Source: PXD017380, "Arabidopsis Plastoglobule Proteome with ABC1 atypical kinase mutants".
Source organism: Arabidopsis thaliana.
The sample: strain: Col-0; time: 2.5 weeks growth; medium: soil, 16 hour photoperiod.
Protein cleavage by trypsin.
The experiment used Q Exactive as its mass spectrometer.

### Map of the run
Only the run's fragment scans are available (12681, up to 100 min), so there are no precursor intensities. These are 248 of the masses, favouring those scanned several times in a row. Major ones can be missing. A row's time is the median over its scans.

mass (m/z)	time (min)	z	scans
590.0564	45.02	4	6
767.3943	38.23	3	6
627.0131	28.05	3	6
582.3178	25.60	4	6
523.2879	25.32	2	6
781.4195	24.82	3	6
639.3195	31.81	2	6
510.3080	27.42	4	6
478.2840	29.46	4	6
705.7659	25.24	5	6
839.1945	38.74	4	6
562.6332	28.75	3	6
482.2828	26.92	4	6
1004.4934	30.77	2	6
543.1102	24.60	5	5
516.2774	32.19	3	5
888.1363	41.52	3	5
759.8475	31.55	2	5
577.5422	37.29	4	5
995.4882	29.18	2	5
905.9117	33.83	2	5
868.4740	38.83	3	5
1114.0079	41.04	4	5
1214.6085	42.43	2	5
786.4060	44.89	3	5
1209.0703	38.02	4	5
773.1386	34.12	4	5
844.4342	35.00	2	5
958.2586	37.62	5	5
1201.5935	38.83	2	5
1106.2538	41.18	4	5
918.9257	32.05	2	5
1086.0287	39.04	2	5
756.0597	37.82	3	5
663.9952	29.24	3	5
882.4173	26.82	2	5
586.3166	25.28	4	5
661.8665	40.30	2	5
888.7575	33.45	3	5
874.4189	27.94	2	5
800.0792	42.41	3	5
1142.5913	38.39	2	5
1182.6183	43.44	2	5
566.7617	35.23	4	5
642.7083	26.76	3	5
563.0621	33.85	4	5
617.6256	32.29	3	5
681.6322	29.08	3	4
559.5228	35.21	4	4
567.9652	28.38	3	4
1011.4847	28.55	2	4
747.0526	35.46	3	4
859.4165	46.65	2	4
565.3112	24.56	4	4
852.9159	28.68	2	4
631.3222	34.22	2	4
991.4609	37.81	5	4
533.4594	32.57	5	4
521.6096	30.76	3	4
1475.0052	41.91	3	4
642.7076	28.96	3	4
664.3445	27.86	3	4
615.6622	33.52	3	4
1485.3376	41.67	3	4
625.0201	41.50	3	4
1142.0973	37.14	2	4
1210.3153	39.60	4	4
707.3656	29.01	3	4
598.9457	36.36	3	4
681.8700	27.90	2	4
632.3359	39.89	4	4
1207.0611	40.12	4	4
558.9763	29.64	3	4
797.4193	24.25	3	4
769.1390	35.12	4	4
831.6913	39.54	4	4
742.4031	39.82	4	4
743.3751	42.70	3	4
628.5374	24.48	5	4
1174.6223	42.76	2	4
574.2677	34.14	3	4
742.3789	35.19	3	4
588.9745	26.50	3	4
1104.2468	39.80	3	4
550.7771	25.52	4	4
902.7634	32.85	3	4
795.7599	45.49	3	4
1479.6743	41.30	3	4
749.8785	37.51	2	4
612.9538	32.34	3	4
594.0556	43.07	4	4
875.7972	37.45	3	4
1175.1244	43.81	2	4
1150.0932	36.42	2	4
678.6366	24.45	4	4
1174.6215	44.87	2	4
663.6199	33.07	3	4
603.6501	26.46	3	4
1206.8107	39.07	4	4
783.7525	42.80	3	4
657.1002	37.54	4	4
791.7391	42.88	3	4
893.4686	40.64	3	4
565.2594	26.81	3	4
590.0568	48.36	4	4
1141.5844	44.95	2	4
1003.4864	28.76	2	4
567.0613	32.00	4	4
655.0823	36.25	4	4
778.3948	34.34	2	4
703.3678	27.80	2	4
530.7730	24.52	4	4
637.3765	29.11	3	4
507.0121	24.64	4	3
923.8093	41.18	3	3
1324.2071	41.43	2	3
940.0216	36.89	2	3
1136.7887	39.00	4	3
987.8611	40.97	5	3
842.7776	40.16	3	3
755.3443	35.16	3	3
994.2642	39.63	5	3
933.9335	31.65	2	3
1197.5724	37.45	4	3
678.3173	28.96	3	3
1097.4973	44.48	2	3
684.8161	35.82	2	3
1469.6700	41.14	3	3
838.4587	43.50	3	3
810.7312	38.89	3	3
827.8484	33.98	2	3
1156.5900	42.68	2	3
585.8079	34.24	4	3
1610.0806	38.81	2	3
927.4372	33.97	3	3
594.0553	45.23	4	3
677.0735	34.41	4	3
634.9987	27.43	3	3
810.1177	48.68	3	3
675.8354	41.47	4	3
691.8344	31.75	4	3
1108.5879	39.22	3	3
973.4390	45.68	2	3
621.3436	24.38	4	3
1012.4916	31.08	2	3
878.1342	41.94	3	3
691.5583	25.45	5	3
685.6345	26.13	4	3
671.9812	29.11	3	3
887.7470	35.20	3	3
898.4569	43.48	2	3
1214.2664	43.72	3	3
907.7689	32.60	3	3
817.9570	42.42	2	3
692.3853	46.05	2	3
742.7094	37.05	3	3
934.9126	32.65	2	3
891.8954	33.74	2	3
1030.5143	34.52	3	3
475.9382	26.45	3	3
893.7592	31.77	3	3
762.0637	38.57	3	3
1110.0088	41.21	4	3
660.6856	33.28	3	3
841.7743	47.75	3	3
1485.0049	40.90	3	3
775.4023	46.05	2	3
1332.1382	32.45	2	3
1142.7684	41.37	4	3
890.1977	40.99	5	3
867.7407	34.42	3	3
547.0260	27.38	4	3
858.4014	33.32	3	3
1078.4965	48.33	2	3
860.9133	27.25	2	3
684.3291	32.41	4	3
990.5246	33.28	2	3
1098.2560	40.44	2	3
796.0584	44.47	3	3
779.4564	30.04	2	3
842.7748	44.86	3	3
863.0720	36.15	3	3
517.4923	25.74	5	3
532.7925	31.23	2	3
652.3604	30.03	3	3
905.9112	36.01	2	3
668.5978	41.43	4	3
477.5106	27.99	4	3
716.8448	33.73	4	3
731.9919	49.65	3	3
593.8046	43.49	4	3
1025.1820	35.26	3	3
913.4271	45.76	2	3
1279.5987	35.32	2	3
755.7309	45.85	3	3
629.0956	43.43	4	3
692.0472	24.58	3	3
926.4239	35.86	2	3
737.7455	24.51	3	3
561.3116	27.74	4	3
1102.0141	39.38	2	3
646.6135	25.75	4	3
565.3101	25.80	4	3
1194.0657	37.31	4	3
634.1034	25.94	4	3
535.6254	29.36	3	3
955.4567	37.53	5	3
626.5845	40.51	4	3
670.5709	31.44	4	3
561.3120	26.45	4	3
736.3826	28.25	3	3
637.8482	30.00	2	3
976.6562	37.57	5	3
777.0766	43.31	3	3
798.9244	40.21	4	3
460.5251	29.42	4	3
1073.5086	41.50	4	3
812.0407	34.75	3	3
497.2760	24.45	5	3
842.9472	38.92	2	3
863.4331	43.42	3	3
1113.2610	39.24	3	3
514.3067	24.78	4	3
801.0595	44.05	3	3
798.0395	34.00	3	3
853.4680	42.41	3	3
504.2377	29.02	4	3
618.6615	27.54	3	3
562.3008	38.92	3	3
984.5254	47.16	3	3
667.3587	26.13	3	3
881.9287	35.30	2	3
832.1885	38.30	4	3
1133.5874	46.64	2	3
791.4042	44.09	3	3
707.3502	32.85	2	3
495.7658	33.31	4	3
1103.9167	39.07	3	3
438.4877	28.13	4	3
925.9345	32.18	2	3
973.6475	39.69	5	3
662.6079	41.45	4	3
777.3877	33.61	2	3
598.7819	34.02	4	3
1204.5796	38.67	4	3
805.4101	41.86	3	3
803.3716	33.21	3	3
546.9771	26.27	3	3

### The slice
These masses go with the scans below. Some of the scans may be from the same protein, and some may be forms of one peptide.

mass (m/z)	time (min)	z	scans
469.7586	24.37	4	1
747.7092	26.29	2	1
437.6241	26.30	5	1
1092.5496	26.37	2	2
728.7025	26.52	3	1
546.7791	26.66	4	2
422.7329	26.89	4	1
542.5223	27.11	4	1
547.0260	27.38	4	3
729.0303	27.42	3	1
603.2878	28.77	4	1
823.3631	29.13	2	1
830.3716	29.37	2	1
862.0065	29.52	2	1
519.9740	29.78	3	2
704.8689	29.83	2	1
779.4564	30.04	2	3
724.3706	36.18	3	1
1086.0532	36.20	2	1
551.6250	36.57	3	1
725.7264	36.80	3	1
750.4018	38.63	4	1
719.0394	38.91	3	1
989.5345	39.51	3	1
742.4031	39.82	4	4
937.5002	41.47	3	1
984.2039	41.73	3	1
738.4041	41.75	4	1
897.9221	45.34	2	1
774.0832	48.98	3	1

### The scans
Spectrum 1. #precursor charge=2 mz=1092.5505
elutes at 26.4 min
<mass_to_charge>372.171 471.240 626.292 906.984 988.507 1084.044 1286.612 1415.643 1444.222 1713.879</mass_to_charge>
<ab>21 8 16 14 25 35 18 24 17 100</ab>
Fragment matches: b3 at 372.171; b4 at 471.240; y5 at 626.292; y16++ at 906.984; y17++ at 988.507; p-NH3++ at 1084.044; y11 at 1286.612; y12 at 1415.643; y15 at 1713.879
Matches:
1. AHYVGKLENGKVFDSSYNR, 0.90
Source protein: Peptidyl-prolyl cis-trans isomerase FKBP13, chloroplastic (FKBP13, Q9SCY2)

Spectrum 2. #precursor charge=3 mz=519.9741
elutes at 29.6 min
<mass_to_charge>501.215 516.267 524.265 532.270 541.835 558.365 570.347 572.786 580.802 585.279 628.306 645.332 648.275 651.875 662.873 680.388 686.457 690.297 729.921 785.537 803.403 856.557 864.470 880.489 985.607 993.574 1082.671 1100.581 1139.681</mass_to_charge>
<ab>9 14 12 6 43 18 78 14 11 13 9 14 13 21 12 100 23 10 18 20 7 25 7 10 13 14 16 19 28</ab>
Fragment matches: y10++ at 541.835; y5 at 558.365; y11++ at 570.347; y12++ at 651.875; y13++ at 680.388; y6 at 686.457; y14++ at 729.921; y7 at 785.537; y8 at 856.557; y9 at 985.607; y10 at 1082.671; y11 at 1139.681
Matches:
1. VVGYGPEAVKGQLIK, 0.99
Source protein: Peptidyl-prolyl cis-trans isomerase FKBP13, chloroplastic (FKBP13, Q9SCY2)

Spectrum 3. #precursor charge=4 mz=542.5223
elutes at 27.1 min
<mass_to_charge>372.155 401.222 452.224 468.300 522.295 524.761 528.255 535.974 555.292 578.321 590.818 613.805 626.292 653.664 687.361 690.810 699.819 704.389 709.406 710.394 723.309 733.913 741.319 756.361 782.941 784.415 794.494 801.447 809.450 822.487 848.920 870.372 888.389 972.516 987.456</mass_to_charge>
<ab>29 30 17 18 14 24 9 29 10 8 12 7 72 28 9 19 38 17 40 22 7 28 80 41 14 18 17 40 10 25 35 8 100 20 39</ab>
Fragment matches: y3 at 452.224; y18++++ at 524.761; b5 at 528.255; b11++ at 590.818; y5 at 626.292; y17+++ at 653.664; y12-H2O++ at 690.810; y12++ at 699.819; y6-H2O at 723.309; y6 at 741.319; y13++ at 756.361; y15++ at 848.920; y7-H2O at 870.372; y7 at 888.389; y8 at 987.456
Matches:
1. AHYVGKLEN[Ammonia-loss]GKVFDSSYNR, 0.70
Source protein: Peptidyl-prolyl cis-trans isomerase FKBP13, chloroplastic (FKBP13, Q9SCY2), if the peptide is right

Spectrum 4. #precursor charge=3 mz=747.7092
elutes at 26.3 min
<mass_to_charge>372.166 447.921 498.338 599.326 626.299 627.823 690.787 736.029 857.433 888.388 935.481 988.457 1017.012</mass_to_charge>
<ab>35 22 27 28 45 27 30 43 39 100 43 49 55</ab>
Fragment matches: b3 at 372.166; y5 at 626.299; y14++ at 857.433; y7 at 888.388; y16++ at 935.481; y17++ at 1017.012
Matches:
1. AHYVGKLENGK[Carbamidomethyl]VFDSSYNR, 0.15
2. AHYVGK[Carbamidomethyl]LENGKVFDSSYNR, 0.15
The peaks do not settle the modification site.
Source protein: Peptidyl-prolyl cis-trans isomerase FKBP13, chloroplastic (FKBP13, Q9SCY2), if the peptide is right

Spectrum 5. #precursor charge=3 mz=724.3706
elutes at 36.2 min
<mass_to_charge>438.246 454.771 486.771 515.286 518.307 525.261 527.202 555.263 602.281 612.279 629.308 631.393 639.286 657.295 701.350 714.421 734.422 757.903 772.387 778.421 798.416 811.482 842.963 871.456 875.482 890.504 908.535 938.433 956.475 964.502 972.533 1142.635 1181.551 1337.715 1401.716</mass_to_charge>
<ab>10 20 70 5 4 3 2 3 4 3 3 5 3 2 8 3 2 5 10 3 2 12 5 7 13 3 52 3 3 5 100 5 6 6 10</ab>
Fragment matches: y8++ at 438.246; y9-CH4SO++ at 454.771; y9++ at 486.771; y5 at 518.307; a6 at 629.308; y6 at 631.393; b6-H2O at 639.286; b6 at 657.295; y14++ at 701.350; y15++ at 757.903; y7 at 778.421; y8-CH4SO at 811.482; y17++ at 842.963; y8 at 875.482; y9-CH4SO at 908.535; y19++ at 964.502; y9 at 972.533; y11 at 1142.635; b12-H2O at 1181.551; y14-CH4SO at 1337.715; y14 at 1401.716
Matches:
1. GWDQGILGSDGIPPM[Oxidation]LTGGKR, 0.99
Source protein: Peptidyl-prolyl cis-trans isomerase FKBP13, chloroplastic (FKBP13, Q9SCY2)

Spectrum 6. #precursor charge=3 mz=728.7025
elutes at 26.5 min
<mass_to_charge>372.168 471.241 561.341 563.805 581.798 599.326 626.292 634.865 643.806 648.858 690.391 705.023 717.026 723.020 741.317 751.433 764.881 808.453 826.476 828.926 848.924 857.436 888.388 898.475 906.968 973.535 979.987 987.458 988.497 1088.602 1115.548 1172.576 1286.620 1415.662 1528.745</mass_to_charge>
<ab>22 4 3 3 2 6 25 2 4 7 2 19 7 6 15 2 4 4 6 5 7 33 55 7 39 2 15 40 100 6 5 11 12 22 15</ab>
Same neutral mass as scan 1, in a different charge state and at about the same time. The peaks in common include scan 1's b3, b4, y5, y11, y12, y16++ and y17++.
Fragment matches: b3 at 372.168; b4 at 471.241; b11++ at 599.326; y5 at 626.292; y11++ at 643.806; b12++ at 648.858; y18+++ at 705.023; p-NH3+++ at 723.020; y6 at 741.317; b7-H2O at 751.433; y13++ at 764.881; y14++ at 828.926; y15-NH3++ at 848.924; y15++ at 857.436; y7 at 888.388; b8 at 898.475; y16++ at 906.968; y17-NH3++ at 979.987; y8 at 987.458; y17++ at 988.497; y9 at 1115.548; y10 at 1172.576; y11 at 1286.620; y12 at 1415.662; y13 at 1528.745
Matches:
1. AHYVGKLENGKVFDSSYNR, 0.99
Source protein: Peptidyl-prolyl cis-trans isomerase FKBP13, chloroplastic (FKBP13, Q9SCY2)

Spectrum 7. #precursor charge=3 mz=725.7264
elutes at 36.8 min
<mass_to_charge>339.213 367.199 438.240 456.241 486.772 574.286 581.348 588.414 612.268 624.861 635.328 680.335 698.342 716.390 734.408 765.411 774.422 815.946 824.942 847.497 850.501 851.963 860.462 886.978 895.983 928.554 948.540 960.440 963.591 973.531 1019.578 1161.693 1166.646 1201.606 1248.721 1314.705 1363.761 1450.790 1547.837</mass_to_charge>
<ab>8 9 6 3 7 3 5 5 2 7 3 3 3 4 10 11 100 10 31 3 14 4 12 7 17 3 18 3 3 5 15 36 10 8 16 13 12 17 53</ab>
Fragment matches: b4-H2O at 367.199; b5-H2O at 438.240; b5 at 456.241; int(PTIFD) at 574.286; y10++ at 581.348; y5 at 588.414; y11++ at 624.861; y14-H2O++ at 765.411; y14++ at 774.422; y15-H2O++ at 815.946; y15++ at 824.942; y7 at 850.501; y16-NH3++ at 851.963; y16++ at 860.462; y17-H2O++ at 886.978; y17++ at 895.983; y8 at 963.591; y10 at 1161.693; y11 at 1248.721; y12 at 1363.761; y13 at 1450.790; y14 at 1547.837
Matches:
1. EAALAATPSDSPTIFDKIISK, 0.99
Source protein: Adenylylsulfatase HINT1 (HINT1, Q8GUN2)

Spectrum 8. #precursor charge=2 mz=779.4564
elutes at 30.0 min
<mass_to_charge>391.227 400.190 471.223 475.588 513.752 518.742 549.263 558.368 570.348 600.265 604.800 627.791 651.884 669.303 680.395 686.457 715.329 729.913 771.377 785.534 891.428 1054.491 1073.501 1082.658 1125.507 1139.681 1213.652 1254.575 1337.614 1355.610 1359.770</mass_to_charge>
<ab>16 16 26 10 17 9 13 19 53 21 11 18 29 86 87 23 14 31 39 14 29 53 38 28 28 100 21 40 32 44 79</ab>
Same neutral mass as scan 2, at another charge and at about the same time. The peaks in common include scan 2's y6, y7, y10, y11, y11++, y12++, y13++ and y14++.
Fragment matches: y5 at 558.368; y11++ at 570.348; y12++ at 651.884; y13++ at 680.395; y6 at 686.457; y14++ at 729.913; y7 at 785.534; y10 at 1082.658; y11 at 1139.681; y13 at 1359.770
Matches:
1. VVGYGPEAVKGQLIK, 0.99
Source protein: Peptidyl-prolyl cis-trans isomerase FKBP13, chloroplastic (FKBP13, Q9SCY2)

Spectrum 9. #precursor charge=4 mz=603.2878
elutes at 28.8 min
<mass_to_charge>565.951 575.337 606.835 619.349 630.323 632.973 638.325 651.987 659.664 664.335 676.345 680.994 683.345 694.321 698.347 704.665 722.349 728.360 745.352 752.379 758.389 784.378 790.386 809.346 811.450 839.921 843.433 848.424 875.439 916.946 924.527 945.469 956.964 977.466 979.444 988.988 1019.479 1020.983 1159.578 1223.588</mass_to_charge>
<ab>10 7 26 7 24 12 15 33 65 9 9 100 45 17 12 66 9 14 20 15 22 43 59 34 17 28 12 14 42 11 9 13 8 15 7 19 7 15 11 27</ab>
Fragment matches: y9++ at 606.835; y5-CH4SO at 619.349; y15+++ at 632.973; y16+++ at 651.987; y10++ at 664.335; y17+++ at 680.994; y5 at 683.345; y18+++ at 704.665; y19+++ at 728.360; y12-CH4SO++ at 758.389; y12++ at 790.386; y6 at 811.450; y13++ at 839.921; y14++ at 875.439; y7 at 924.527; y16-CH4SO++ at 945.469; y16++ at 977.466; y17-CH4SO++ at 988.988; y17++ at 1020.983
Matches:
1. [Acetyl]-ANAASGM[Oxidation]AVHDDC[Carbamidomethyl]KLKFM[Oxidation]ELK, 0.99
Source protein: Actin-depolymerizing factor 3 (ADF3, Q9ZSK4) (or a close relative)

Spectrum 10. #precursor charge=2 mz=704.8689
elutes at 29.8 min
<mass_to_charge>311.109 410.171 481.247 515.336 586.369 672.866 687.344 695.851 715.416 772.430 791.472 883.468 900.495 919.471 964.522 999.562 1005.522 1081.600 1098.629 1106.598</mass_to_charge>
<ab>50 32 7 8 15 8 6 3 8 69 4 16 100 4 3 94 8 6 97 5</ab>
Fragment matches: b2 at 311.109; b3 at 410.171; y5 at 515.336; y6 at 586.369; p-CH4SO++ at 672.866; p-H2O++ at 695.851; y7 at 715.416; y8 at 772.430; y9-NH3 at 883.468; y9 at 900.495; y10 at 999.562; y11-NH3 at 1081.600; y11 at 1098.629
Matches:
1. YM[Oxidation]VVQGEAGAVIR, 0.99
Source protein: Profilin-2 (PRF2, Q42418)

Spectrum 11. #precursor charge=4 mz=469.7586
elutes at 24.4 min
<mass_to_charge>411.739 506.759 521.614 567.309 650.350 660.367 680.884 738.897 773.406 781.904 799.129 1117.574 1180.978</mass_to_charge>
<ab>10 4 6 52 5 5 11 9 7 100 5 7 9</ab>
Fragment matches: y6++ at 411.739; y13+++ at 521.614; y9++ at 567.309; y11++ at 680.884; y13-NH3++ at 773.406; y13++ at 781.904
Matches:
1. ITVSDNLPVDRHPEKR, 0.90
Source protein: Coiled-coil domain-containing protein (AXX17_At1g16980, A0A178WLE6)

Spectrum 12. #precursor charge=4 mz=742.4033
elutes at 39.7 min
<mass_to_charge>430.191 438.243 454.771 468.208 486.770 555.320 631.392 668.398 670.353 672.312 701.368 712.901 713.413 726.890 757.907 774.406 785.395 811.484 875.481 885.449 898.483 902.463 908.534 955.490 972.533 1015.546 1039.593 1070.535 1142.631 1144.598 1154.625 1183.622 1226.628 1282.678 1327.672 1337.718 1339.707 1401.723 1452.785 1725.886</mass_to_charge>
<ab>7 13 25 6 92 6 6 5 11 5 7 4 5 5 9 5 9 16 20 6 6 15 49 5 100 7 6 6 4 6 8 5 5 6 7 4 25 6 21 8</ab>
Relative to scan 5, the neutral mass is about 795.49 Da heavier. Recurring here: scan 5's y6, y8, y8++, y9, y9++, y11, y14 and y15++. Moved by the same mass: that scan's b6 to 1452.785 (b14 here).
Fragment matches: y8++ at 438.243; y9-CH4SO++ at 454.771; y9++ at 486.770; b6 at 555.320; y6 at 631.392; b7 at 668.398; b13++ at 670.353; y14++ at 701.368; b14++ at 726.890; y15++ at 757.907; y8-CH4SO at 811.484; y8 at 875.481; y18-NH3++ at 898.483; y9-CH4SO at 908.534; y9 at 972.533; b10 at 1039.593; y11 at 1142.631; b11 at 1154.625; b12 at 1282.678; y13-NH3 at 1327.672; y14-CH4SO at 1337.718; b13 at 1339.707; y14 at 1401.723; b14 at 1452.785
Matches:
1. IGVGEVIKGWDQGILGSDGIPPM[Oxidation]LTGGKR, 0.90
Source protein: Peptidyl-prolyl cis-trans isomerase FKBP13, chloroplastic (FKBP13, Q9SCY2)

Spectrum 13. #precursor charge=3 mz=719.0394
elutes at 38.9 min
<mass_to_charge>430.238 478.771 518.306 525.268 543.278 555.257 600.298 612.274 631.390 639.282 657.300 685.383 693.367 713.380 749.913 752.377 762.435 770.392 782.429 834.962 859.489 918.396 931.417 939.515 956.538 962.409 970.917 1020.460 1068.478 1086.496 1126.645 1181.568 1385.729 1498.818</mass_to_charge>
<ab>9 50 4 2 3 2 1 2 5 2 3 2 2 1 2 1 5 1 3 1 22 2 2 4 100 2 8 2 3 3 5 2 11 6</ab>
Against scan 5, the neutral mass is about 15.99 Da lighter. The peaks in common include scan 5's b6, y5 and y6. Shifted by that mass, divided by the ion's charge: scan 5's y7 to 762.435, y8 to 859.489, y8++ to 430.238, y9 to 956.538, y9++ to 478.771.
Fragment matches: y8++ at 430.238; y9++ at 478.771; y5 at 518.306; y6 at 631.390; b6-H2O at 639.282; b6 at 657.300; y14++ at 693.367; y15++ at 749.913; b7-H2O at 752.377; y7 at 762.435; b7 at 770.392; y17++ at 834.962; y8 at 859.489; y9-NH3 at 939.515; y9 at 956.538; b11-H2O at 1068.478; b11 at 1086.496; y11 at 1126.645; b12-H2O at 1181.568; y14 at 1385.729; y15 at 1498.818
Matches:
1. GWDQGILGSDGIPPMLTGGKR, 0.99
Source protein: Peptidyl-prolyl cis-trans isomerase FKBP13, chloroplastic (FKBP13, Q9SCY2)

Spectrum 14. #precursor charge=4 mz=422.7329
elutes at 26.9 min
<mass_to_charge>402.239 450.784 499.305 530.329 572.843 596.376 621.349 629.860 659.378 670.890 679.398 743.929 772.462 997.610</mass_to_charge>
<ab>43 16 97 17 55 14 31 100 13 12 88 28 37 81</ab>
Fragment matches: y4 at 402.239; y8++ at 450.784; y9++ at 499.305; y5 at 530.329; y10++ at 572.843; int(PKLEK) at 596.376; y11-NH3++ at 621.349; y11++ at 629.860; y6 at 659.378; y12-NH3++ at 670.890; y12++ at 679.398; y13++ at 743.929; y7 at 772.462; y9 at 997.610
Matches:
1. SGGEVNFPKLEKPTGK, 0.99
Source protein: At3g63160 (OEP6, Q9M1X3)

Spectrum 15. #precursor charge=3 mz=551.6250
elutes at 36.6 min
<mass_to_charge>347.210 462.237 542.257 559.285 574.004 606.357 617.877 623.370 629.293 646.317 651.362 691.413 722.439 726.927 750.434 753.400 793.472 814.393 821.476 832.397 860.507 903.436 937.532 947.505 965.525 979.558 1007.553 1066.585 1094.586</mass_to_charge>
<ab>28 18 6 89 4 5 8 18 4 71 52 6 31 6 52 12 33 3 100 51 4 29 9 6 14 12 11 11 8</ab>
Fragment matches: y3 at 347.210; y4 at 462.237; y5-NH3 at 542.257; y5 at 559.285; a5 at 623.370; y6-NH3 at 629.293; y6 at 646.317; b5 at 651.362; a6 at 722.439; b6 at 750.434; a7 at 793.472; y7-H2O at 814.393; b7 at 821.476; y7 at 832.397; y8 at 903.436; a8 at 979.558; b8 at 1007.553; a9 at 1066.585; b9 at 1094.586
Matches:
1. SRIFFVAWSPDTAR, 0.99
Source protein: Actin-depolymerizing factor 3 (ADF3, Q9ZSK4)

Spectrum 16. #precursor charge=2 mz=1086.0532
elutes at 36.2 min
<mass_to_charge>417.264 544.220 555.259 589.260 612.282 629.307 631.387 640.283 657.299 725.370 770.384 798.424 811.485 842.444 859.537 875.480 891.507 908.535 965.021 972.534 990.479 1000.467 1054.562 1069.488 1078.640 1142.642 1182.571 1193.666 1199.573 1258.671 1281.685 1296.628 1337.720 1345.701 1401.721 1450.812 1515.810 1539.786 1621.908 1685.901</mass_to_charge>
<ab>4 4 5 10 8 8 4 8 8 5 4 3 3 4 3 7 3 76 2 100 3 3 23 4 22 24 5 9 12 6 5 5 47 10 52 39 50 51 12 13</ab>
Same neutral mass as scan 5, in a different charge state and at about the same time. The peaks in common include that scan's b6, y6, y8, y9, y11 and y14.
Fragment matches: y4 at 417.264; b5 at 544.220; a6 at 629.307; y6 at 631.387; b6-NH3 at 640.283; b6 at 657.299; b7 at 770.384; y8-CH4SO at 811.485; y8 at 875.480; y9-CH4SO at 908.535; y9 at 972.534; b20-NH3++ at 990.479; y11-CH4SO at 1078.640; y11 at 1142.642; y12-CH4SO at 1193.666; b12 at 1199.573; b13 at 1296.628; y14-CH4SO at 1337.720; y14 at 1401.721; y15-CH4SO at 1450.812
Matches:
1. GWDQGILGSDGIPPM[Oxidation]LTGGKR, 0.90
Source protein: Peptidyl-prolyl cis-trans isomerase FKBP13, chloroplastic (FKBP13, Q9SCY2)

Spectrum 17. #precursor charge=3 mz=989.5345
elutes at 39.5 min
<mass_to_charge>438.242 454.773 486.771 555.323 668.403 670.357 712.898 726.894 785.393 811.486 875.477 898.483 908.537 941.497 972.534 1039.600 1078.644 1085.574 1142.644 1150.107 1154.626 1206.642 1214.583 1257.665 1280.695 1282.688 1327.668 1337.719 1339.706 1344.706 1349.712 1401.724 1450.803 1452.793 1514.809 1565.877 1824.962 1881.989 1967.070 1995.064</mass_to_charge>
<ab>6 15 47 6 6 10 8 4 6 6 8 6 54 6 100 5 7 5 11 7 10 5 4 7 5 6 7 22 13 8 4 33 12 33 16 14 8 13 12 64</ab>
Same neutral mass as scan 12, at another charge and at about the same time. The peaks in common include that scan's b14, b14++, y8, y8++, y9, y9++, y11 and y14.
Fragment matches: y8++ at 438.242; y9-CH4SO++ at 454.773; y9++ at 486.771; b6 at 555.323; b7 at 668.403; b13++ at 670.357; b14++ at 726.894; y8-CH4SO at 811.486; y8 at 875.477; y18-NH3++ at 898.483; y9-CH4SO at 908.537; b19++ at 941.497; y9 at 972.534; b10 at 1039.600; y11-CH4SO at 1078.644; y11 at 1142.644; y22++ at 1150.107; b11 at 1154.626; y23++ at 1206.642; y12 at 1257.665; y13-CH4SO at 1280.695; b12 at 1282.688; y13-NH3 at 1327.668; y14-CH4SO at 1337.719; b13 at 1339.706; y13 at 1344.706; y14 at 1401.724; y15-CH4SO at 1450.803; b14 at 1452.793; y15 at 1514.809; b15 at 1565.877; b18 at 1824.962; b19 at 1881.989; a20 at 1967.070; b20 at 1995.064
Matches:
1. IGVGEVIKGWDQGILGSDGIPPM[Oxidation]LTGGKR, 0.99
Source protein: Peptidyl-prolyl cis-trans isomerase FKBP13, chloroplastic (FKBP13, Q9SCY2)

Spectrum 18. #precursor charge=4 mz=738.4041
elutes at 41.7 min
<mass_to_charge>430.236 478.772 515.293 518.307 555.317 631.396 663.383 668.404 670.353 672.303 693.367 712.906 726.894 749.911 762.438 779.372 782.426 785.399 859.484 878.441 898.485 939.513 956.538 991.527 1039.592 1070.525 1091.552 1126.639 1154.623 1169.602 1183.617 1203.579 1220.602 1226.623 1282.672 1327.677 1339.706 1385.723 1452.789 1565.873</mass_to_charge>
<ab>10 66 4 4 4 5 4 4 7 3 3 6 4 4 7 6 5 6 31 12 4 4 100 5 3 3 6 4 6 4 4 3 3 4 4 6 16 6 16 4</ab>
Compared with scan 17, the neutral mass is about 15.99 Da lighter. The peaks in common include that scan's b10, b11, b12, b13, b13++, b14, b14++ and b15. Moved by the same mass, divided by the ion's charge: that scan's y8 to 859.484, y9 to 956.538, y9++ to 478.772, y11 to 1126.639, y14 to 1385.723.
Fragment matches: y9++ at 478.772; y5 at 518.307; b6 at 555.317; y6 at 631.396; b7 at 668.404; b13++ at 670.353; y14++ at 693.367; b14++ at 726.894; y15++ at 749.911; y7 at 762.438; y8 at 859.484; y9-NH3 at 939.513; y9 at 956.538; b10 at 1039.592; y11 at 1126.639; b11 at 1154.623; b12 at 1282.672; b13 at 1339.706; y14 at 1385.723; b14 at 1452.789; b15 at 1565.873
Matches:
1. IGVGEVIKGWDQGILGSDGIPPMLTGGKR, 0.99
Source protein: Peptidyl-prolyl cis-trans isomerase FKBP13, chloroplastic (FKBP13, Q9SCY2)
Probable second peptide in the scan: LGEHNIDVLEGNEQFINAAK (3+, m/z 737.71): y6 at 663.383; b7 at 779.372; b8 at 878.441; b9 at 991.527; y10 at 1091.552; y11 at 1220.602

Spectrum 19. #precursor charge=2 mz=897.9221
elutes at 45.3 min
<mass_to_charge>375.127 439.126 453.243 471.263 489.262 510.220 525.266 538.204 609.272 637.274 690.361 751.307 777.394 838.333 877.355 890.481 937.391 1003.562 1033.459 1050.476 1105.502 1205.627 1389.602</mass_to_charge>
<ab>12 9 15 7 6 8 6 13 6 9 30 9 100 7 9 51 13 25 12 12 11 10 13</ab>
Fragment matches: no ion series assigned
Matches: none found

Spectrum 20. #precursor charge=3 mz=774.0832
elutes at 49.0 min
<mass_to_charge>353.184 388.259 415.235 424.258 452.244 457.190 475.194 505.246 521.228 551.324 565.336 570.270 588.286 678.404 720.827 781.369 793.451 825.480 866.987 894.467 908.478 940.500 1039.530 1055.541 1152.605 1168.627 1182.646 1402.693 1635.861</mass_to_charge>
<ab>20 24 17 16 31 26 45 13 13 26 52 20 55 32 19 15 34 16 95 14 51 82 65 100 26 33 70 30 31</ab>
Fragment matches: int(PPAS) at 353.184; y4 at 388.259; b5-H2O at 457.190; b5 at 475.194; int(DIEY) at 521.228; y5 at 551.324; int(PPASVL) at 565.336; b6-H2O at 570.270; b6 at 588.286; y7 at 793.451; y16++ at 866.987; y8 at 908.478; b11 at 1039.530; y9 at 1055.541; b12 at 1152.605; y10 at 1168.627
Matches:
1. GGSC[Carbamidomethyl]LIPPASVLLFDIEYIGKA, 0.90
Source protein: Peptidyl-prolyl cis-trans isomerase FKBP13, chloroplastic (FKBP13, Q9SCY2)

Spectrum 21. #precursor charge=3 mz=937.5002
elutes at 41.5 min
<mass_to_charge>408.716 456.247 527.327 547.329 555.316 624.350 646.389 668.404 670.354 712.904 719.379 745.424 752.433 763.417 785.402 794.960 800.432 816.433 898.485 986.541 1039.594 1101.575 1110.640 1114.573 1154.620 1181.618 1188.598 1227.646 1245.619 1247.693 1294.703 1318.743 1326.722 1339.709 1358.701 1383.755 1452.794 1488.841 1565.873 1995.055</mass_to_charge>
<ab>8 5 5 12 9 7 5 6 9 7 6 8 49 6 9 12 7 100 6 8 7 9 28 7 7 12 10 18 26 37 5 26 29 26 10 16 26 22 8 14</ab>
Compared with scan 17, this peptide measures about 156.10 Da lighter. Recurring here: that scan's b7, b10, b11, b13, b13++, b14, b15 and b20. Moved by the same mass, divided by the ion's charge: that scan's y8 to 719.379 (y7 here), y9 to 816.433 (y8 here), y9++ to 408.716 (y8++ here), y11 to 986.541 (y10 here), y12 to 1101.575 (y11 here).
Fragment matches: y8++ at 408.716; b5 at 456.247; b6 at 555.316; b7 at 668.404; b13++ at 670.354; y7 at 719.379; y8-CH4SO at 752.433; y8 at 816.433; y10 at 986.541; b10 at 1039.594; y11 at 1101.575; b11 at 1154.620; y13-CH4SO at 1181.618; y12 at 1188.598; y13 at 1245.619; y14-CH4SO at 1294.703; b13 at 1339.709; y14 at 1358.701; b14 at 1452.794; b15 at 1565.873; b20 at 1995.055
Matches:
1. IGVGEVIKGWDQGILGSDGIPPM[Oxidation]LTGGK, 0.90
Source protein: Peptidyl-prolyl cis-trans isomerase FKBP13, chloroplastic (FKBP13, Q9SCY2)
Probable second peptide in the scan: GVEVGLAHGFFLVGPFVK (2+, m/z 937.03): y5 at 547.329; b8 at 763.417; y10 at 1110.640; b11 at 1114.573; y11 at 1247.693; y12 at 1318.743; b13 at 1326.722; b14 at 1383.755; y14 at 1488.841

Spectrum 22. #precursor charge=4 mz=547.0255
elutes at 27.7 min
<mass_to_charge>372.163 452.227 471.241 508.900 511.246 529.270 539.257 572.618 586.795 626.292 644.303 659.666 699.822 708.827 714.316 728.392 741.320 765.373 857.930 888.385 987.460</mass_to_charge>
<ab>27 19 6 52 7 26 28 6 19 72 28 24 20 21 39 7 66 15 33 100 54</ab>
Compared with scan 1, the neutral mass is about 0.99 Da heavier. Recurring here: that scan's b3, b4 and y5.
Fragment matches: b3 at 372.163; y3 at 452.227; b4 at 471.241; y18++++ at 529.270; y4 at 539.257; y10++ at 586.795; y5 at 626.292; y11++ at 644.303; y17+++ at 659.666; y12-H2O++ at 699.822; y12++ at 708.827; y6 at 741.320; y13++ at 765.373; y15++ at 857.930; y7 at 888.385; y8 at 987.460
Matches:
1. AHYVGKLEN[Deamidated]GKVFDSSYNR, 0.98
Source protein: Peptidyl-prolyl cis-trans isomerase FKBP13, chloroplastic (FKBP13, Q9SCY2)

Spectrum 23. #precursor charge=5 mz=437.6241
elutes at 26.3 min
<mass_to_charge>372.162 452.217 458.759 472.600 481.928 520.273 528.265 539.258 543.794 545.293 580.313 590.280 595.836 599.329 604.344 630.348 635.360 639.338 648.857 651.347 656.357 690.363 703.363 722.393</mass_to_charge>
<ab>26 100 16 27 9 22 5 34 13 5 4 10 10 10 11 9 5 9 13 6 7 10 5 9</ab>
Same neutral mass as scan 6, in a different charge state and at about the same time. The peaks in common include scan 6's b3, b11++ and b12++.
Fragment matches: b3 at 372.162; y3 at 452.217; b13+++ at 481.928; b14+++ at 520.273; b5 at 528.265; y4 at 539.258; b11++ at 599.329; b12++ at 648.857; b6 at 656.357; b13++ at 722.393
Matches:
1. AHYVGKLENGKVFDSSYNR, 0.99
Source protein: Peptidyl-prolyl cis-trans isomerase FKBP13, chloroplastic (FKBP13, Q9SCY2)

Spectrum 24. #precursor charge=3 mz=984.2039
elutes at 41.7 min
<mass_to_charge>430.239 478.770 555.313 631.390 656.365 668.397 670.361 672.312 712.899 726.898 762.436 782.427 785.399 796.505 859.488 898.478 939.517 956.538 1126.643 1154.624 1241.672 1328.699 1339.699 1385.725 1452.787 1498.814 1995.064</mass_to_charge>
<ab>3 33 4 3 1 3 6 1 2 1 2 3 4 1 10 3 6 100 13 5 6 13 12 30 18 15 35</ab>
Same neutral mass as scan 18, in a different charge state and at about the same time. The peaks in common include that scan's b14++, y6, y7, y8, y9, y9++, y11 and y14.
Fragment matches: y8++ at 430.239; y9++ at 478.770; b6 at 555.313; y6 at 631.390; b7 at 668.397; b13++ at 670.361; b14++ at 726.898; y7 at 762.436; b8 at 796.505; y8 at 859.488; y9-NH3 at 939.517; y9 at 956.538; y11 at 1126.643; b11 at 1154.624; y12 at 1241.672; y13 at 1328.699; b13 at 1339.699; y14 at 1385.725; b14 at 1452.787; y15 at 1498.814; b20 at 1995.064
Matches:
1. IGVGEVIKGWDQGILGSDGIPPMLTGGKR, 0.99
Source protein: Peptidyl-prolyl cis-trans isomerase FKBP13, chloroplastic (FKBP13, Q9SCY2)

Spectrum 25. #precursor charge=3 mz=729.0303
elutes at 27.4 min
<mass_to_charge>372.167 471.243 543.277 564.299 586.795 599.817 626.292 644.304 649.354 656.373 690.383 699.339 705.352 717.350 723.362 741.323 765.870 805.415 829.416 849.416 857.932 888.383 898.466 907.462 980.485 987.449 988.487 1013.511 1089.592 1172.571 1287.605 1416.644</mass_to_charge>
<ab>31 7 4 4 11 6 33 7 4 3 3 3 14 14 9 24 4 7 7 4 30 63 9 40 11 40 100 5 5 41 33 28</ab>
Same neutral mass as scan 22, at another charge and at about the same time. The peaks in common include scan 22's b4, y5, y6, y7, y8, y10++, y11++ and y15++.
Fragment matches: b3 at 372.167; b4 at 471.243; y10++ at 586.795; b11++ at 599.817; y5 at 626.292; y11++ at 644.304; b12++ at 649.354; y18+++ at 705.352; p-NH3+++ at 723.362; y6 at 741.323; y14++ at 829.416; y15-NH3++ at 849.416; y15++ at 857.932; y7 at 888.383; b8 at 898.466; y16++ at 907.462; y17-NH3++ at 980.485; y8 at 987.449; b9 at 1013.511; y10 at 1172.571; y11 at 1287.605; y12 at 1416.644
Matches:
1. AHYVGKLEN[Deamidated]GKVFDSSYNR, 0.99
Source protein: Peptidyl-prolyl cis-trans isomerase FKBP13, chloroplastic (FKBP13, Q9SCY2)

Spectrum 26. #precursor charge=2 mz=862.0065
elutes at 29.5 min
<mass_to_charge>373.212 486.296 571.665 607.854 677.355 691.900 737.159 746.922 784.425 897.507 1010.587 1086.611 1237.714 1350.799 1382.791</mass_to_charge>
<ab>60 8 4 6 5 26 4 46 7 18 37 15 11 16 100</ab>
Fragment matches: y3 at 373.212; y4 at 486.296; y11++ at 607.854; y13++ at 691.900; y14-H2O++ at 746.922; y10 at 1086.611; b12 at 1237.714; b13 at 1350.799; y13 at 1382.791
Matches:
1. VIQPAKTESGILLPEK, 0.90
Source protein: 10 kDa chaperonin, mitochondrial (CPN10, P34893)

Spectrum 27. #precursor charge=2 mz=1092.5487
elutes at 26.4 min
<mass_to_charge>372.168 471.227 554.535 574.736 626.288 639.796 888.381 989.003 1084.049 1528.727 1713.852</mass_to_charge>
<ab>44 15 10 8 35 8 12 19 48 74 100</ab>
The same neutral mass as scan 6, at another charge and at about the same time. Recurring here: that scan's b3, y5, y7 and y13.
Fragment matches: b3 at 372.168; b4 at 471.227; y5 at 626.288; y7 at 888.381; y13 at 1528.727; y15 at 1713.852
Matches:
1. AHYVGKLENGKVFDSSYNR, 0.90
Source protein: Peptidyl-prolyl cis-trans isomerase FKBP13, chloroplastic (FKBP13, Q9SCY2)

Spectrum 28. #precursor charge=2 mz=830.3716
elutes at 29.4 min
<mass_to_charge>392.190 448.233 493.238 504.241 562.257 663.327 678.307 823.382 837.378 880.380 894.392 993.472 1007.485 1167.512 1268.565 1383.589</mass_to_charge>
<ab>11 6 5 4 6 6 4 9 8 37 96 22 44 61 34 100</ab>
Fragment matches: b3 at 392.190; y3 at 448.233; b4 at 493.238; y8++ at 504.241; b7 at 823.382; y6 at 837.378; y7 at 894.392; y8 at 1007.485; y9 at 1167.512; y10 at 1268.565; y11 at 1383.589
Matches:
1. IYDTC[Carbamidomethyl]IGC[Carbamidomethyl]TQC[Carbamidomethyl]VR[Methyl], 0.85
Source protein: Photosystem I iron-sulfur center (psaC, P62090)

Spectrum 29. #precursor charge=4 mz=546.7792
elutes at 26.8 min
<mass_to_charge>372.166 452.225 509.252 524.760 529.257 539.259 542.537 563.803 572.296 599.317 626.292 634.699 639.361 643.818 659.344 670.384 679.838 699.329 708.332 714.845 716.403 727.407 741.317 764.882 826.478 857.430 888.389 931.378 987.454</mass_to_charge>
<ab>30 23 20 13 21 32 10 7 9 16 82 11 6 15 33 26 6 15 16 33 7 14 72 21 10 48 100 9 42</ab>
Same neutral mass as scan 6, at another charge and at about the same time. Shared peaks include that scan's b11++, y5, y6, y7, y8, y11++, y13++ and y15++.
Fragment matches: b3 at 372.166; y3 at 452.225; y4 at 539.259; b11++ at 599.317; y5 at 626.292; y11++ at 643.818; y17+++ at 659.344; y12-H2O++ at 699.329; y12++ at 708.332; y6 at 741.317; y13++ at 764.882; y15++ at 857.430; y7 at 888.389; y8 at 987.454
Matches:
1. AHYVGKLENGKVFDSSYNR, 0.99
Source protein: Peptidyl-prolyl cis-trans isomerase FKBP13, chloroplastic (FKBP13, Q9SCY2)

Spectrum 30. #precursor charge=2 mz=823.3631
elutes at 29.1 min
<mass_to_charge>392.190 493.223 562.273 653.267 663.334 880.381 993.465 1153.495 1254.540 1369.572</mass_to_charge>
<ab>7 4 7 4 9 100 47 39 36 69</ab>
Against scan 28, the neutral mass is about 14.02 Da lighter. Moved by the same mass: scan 28's y7 to 880.381, y8 to 993.465, y9 to 1153.495, y10 to 1254.540, y11 to 1369.572.
Fragment matches: b4 at 493.223; y4 at 562.273; b5 at 653.267; y5 at 663.334; y7 at 880.381; y8 at 993.465; y9 at 1153.495; y10 at 1254.540; y11 at 1369.572
Matches:
1. IYDTC[Carbamidomethyl]IGC[Carbamidomethyl]TQC[Carbamidomethyl]VR, 0.99
Source protein: Photosystem I iron-sulfur center (psaC, P62090)

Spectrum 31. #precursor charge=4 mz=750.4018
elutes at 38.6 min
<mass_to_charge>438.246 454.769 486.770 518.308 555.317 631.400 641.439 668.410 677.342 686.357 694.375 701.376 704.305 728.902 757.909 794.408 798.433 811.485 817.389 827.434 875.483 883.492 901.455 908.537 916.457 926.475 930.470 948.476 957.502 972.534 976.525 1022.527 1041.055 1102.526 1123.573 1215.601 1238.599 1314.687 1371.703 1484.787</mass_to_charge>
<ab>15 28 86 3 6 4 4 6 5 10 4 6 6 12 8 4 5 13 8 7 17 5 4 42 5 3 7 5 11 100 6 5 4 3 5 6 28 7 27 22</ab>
Fragment matches: y8++ at 438.246; y9++ at 486.770; y5 at 518.308; b6 at 555.317; y6 at 631.400; b7 at 668.410; b13-H2O++ at 677.342; b13++ at 686.357; y14++ at 701.376; y15++ at 757.909; y8-CH4SO at 811.485; y8 at 875.483; y9-CH4SO at 908.537; b19-H2O++ at 948.476; b19++ at 957.502; y9 at 972.534; b12 at 1314.687; b13 at 1371.703; b14 at 1484.787
Matches:
1. IGVGEVIKGW[Dioxidation]DQGILGSDGIPPM[Oxidation]LTGGKR, 0.30
2. IGVGEVIKGW[Dioxidation]DQGILGSDGIPP[Oxidation]MLTGGKR, 0.05
The peaks do not settle the modification site.
Source protein: Peptidyl-prolyl cis-trans isomerase FKBP13, chloroplastic (FKBP13, Q9SCY2), if the peptide is right

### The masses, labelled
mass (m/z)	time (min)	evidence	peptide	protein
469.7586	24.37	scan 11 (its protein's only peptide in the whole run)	ITVSDNLPVDRHPEKR	Coiled-coil domain-containing protein (A0A178WLE6) (rests on one peptide)
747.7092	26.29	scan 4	AHYVGKLENGK[Carbamidomethyl]VFDSSYNR (only a guess)	FKBP13, if the peptide is right
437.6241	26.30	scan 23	AHYVGKLENGKVFDSSYNR	FKBP13
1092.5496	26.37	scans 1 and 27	AHYVGKLENGKVFDSSYNR	FKBP13
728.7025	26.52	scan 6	AHYVGKLENGKVFDSSYNR	FKBP13
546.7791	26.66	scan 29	AHYVGKLENGKVFDSSYNR	FKBP13
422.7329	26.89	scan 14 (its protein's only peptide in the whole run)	SGGEVNFPKLEKPTGK	OEP6 (rests on one peptide)
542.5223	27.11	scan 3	AHYVGKLEN[Ammonia-loss]GKVFDSSYNR (uncertain)	FKBP13, if the peptide is right
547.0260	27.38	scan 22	AHYVGKLEN[Deamidated]GKVFDSSYNR	FKBP13
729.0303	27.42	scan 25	AHYVGKLEN[Deamidated]GKVFDSSYNR	FKBP13
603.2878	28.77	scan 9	[Acetyl]-ANAASGM[Oxidation]AVHDDC[Carbamidomethyl]KLKFM[Oxidation]ELK	ADF3 (or a close relative)
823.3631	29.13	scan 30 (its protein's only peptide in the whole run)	IYDTC[Carbamidomethyl]IGC[Carbamidomethyl]TQC[Carbamidomethyl]VR	psaC (rests on one peptide)
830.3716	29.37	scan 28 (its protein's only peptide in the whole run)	IYDTC[Carbamidomethyl]IGC[Carbamidomethyl]TQC[Carbamidomethyl]VR[Methyl]	psaC (rests on one peptide)
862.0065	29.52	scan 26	VIQPAKTESGILLPEK	CPN10
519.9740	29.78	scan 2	VVGYGPEAVKGQLIK	FKBP13
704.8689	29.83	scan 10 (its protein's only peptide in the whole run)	YM[Oxidation]VVQGEAGAVIR	PRF2 (rests on one peptide)
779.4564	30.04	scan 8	VVGYGPEAVKGQLIK	FKBP13
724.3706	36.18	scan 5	GWDQGILGSDGIPPM[Oxidation]LTGGKR	FKBP13
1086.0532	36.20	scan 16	GWDQGILGSDGIPPM[Oxidation]LTGGKR	FKBP13
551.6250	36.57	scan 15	SRIFFVAWSPDTAR	ADF3
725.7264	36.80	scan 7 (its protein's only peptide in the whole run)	EAALAATPSDSPTIFDKIISK	HINT1 (rests on one peptide)
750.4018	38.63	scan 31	IGVGEVIKGW[Dioxidation]DQGILGSDGIPPM[Oxidation]LTGGKR (only a guess)	FKBP13, if the peptide is right
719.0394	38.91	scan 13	GWDQGILGSDGIPPMLTGGKR	FKBP13
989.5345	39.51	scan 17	IGVGEVIKGWDQGILGSDGIPPM[Oxidation]LTGGKR	FKBP13
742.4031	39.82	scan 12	IGVGEVIKGWDQGILGSDGIPPM[Oxidation]LTGGKR	FKBP13
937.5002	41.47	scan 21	IGVGEVIKGWDQGILGSDGIPPM[Oxidation]LTGGK	FKBP13
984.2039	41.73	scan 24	IGVGEVIKGWDQGILGSDGIPPMLTGGKR	FKBP13
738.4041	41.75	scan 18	IGVGEVIKGWDQGILGSDGIPPMLTGGKR	FKBP13
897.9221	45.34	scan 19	unknown	-
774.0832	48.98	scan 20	GGSC[Carbamidomethyl]LIPPASVLLFDIEYIGKA	FKBP13

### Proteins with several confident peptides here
- Scans 1, 2, 5, 6, 8, 12, 13, 16, 17, 18, 20, 21, 22, 23, 24, 25, 27 and 29: 6 peptides of Peptidyl-prolyl cis-trans isomerase FKBP13, chloroplastic (FKBP13, Q9SCY2). These scans cover residues 99-132, 140-168 and 187-208 of its 208 residues. Scans 3, 4 and 31 may belong here too.
- Scans 9 and 15: 2 peptides of Actin-depolymerizing factor 3 (ADF3, Q9ZSK4). These scans cover residues 2-22 and 83-96 of its 139 residues. 1 of the peptides could also come from a close relative.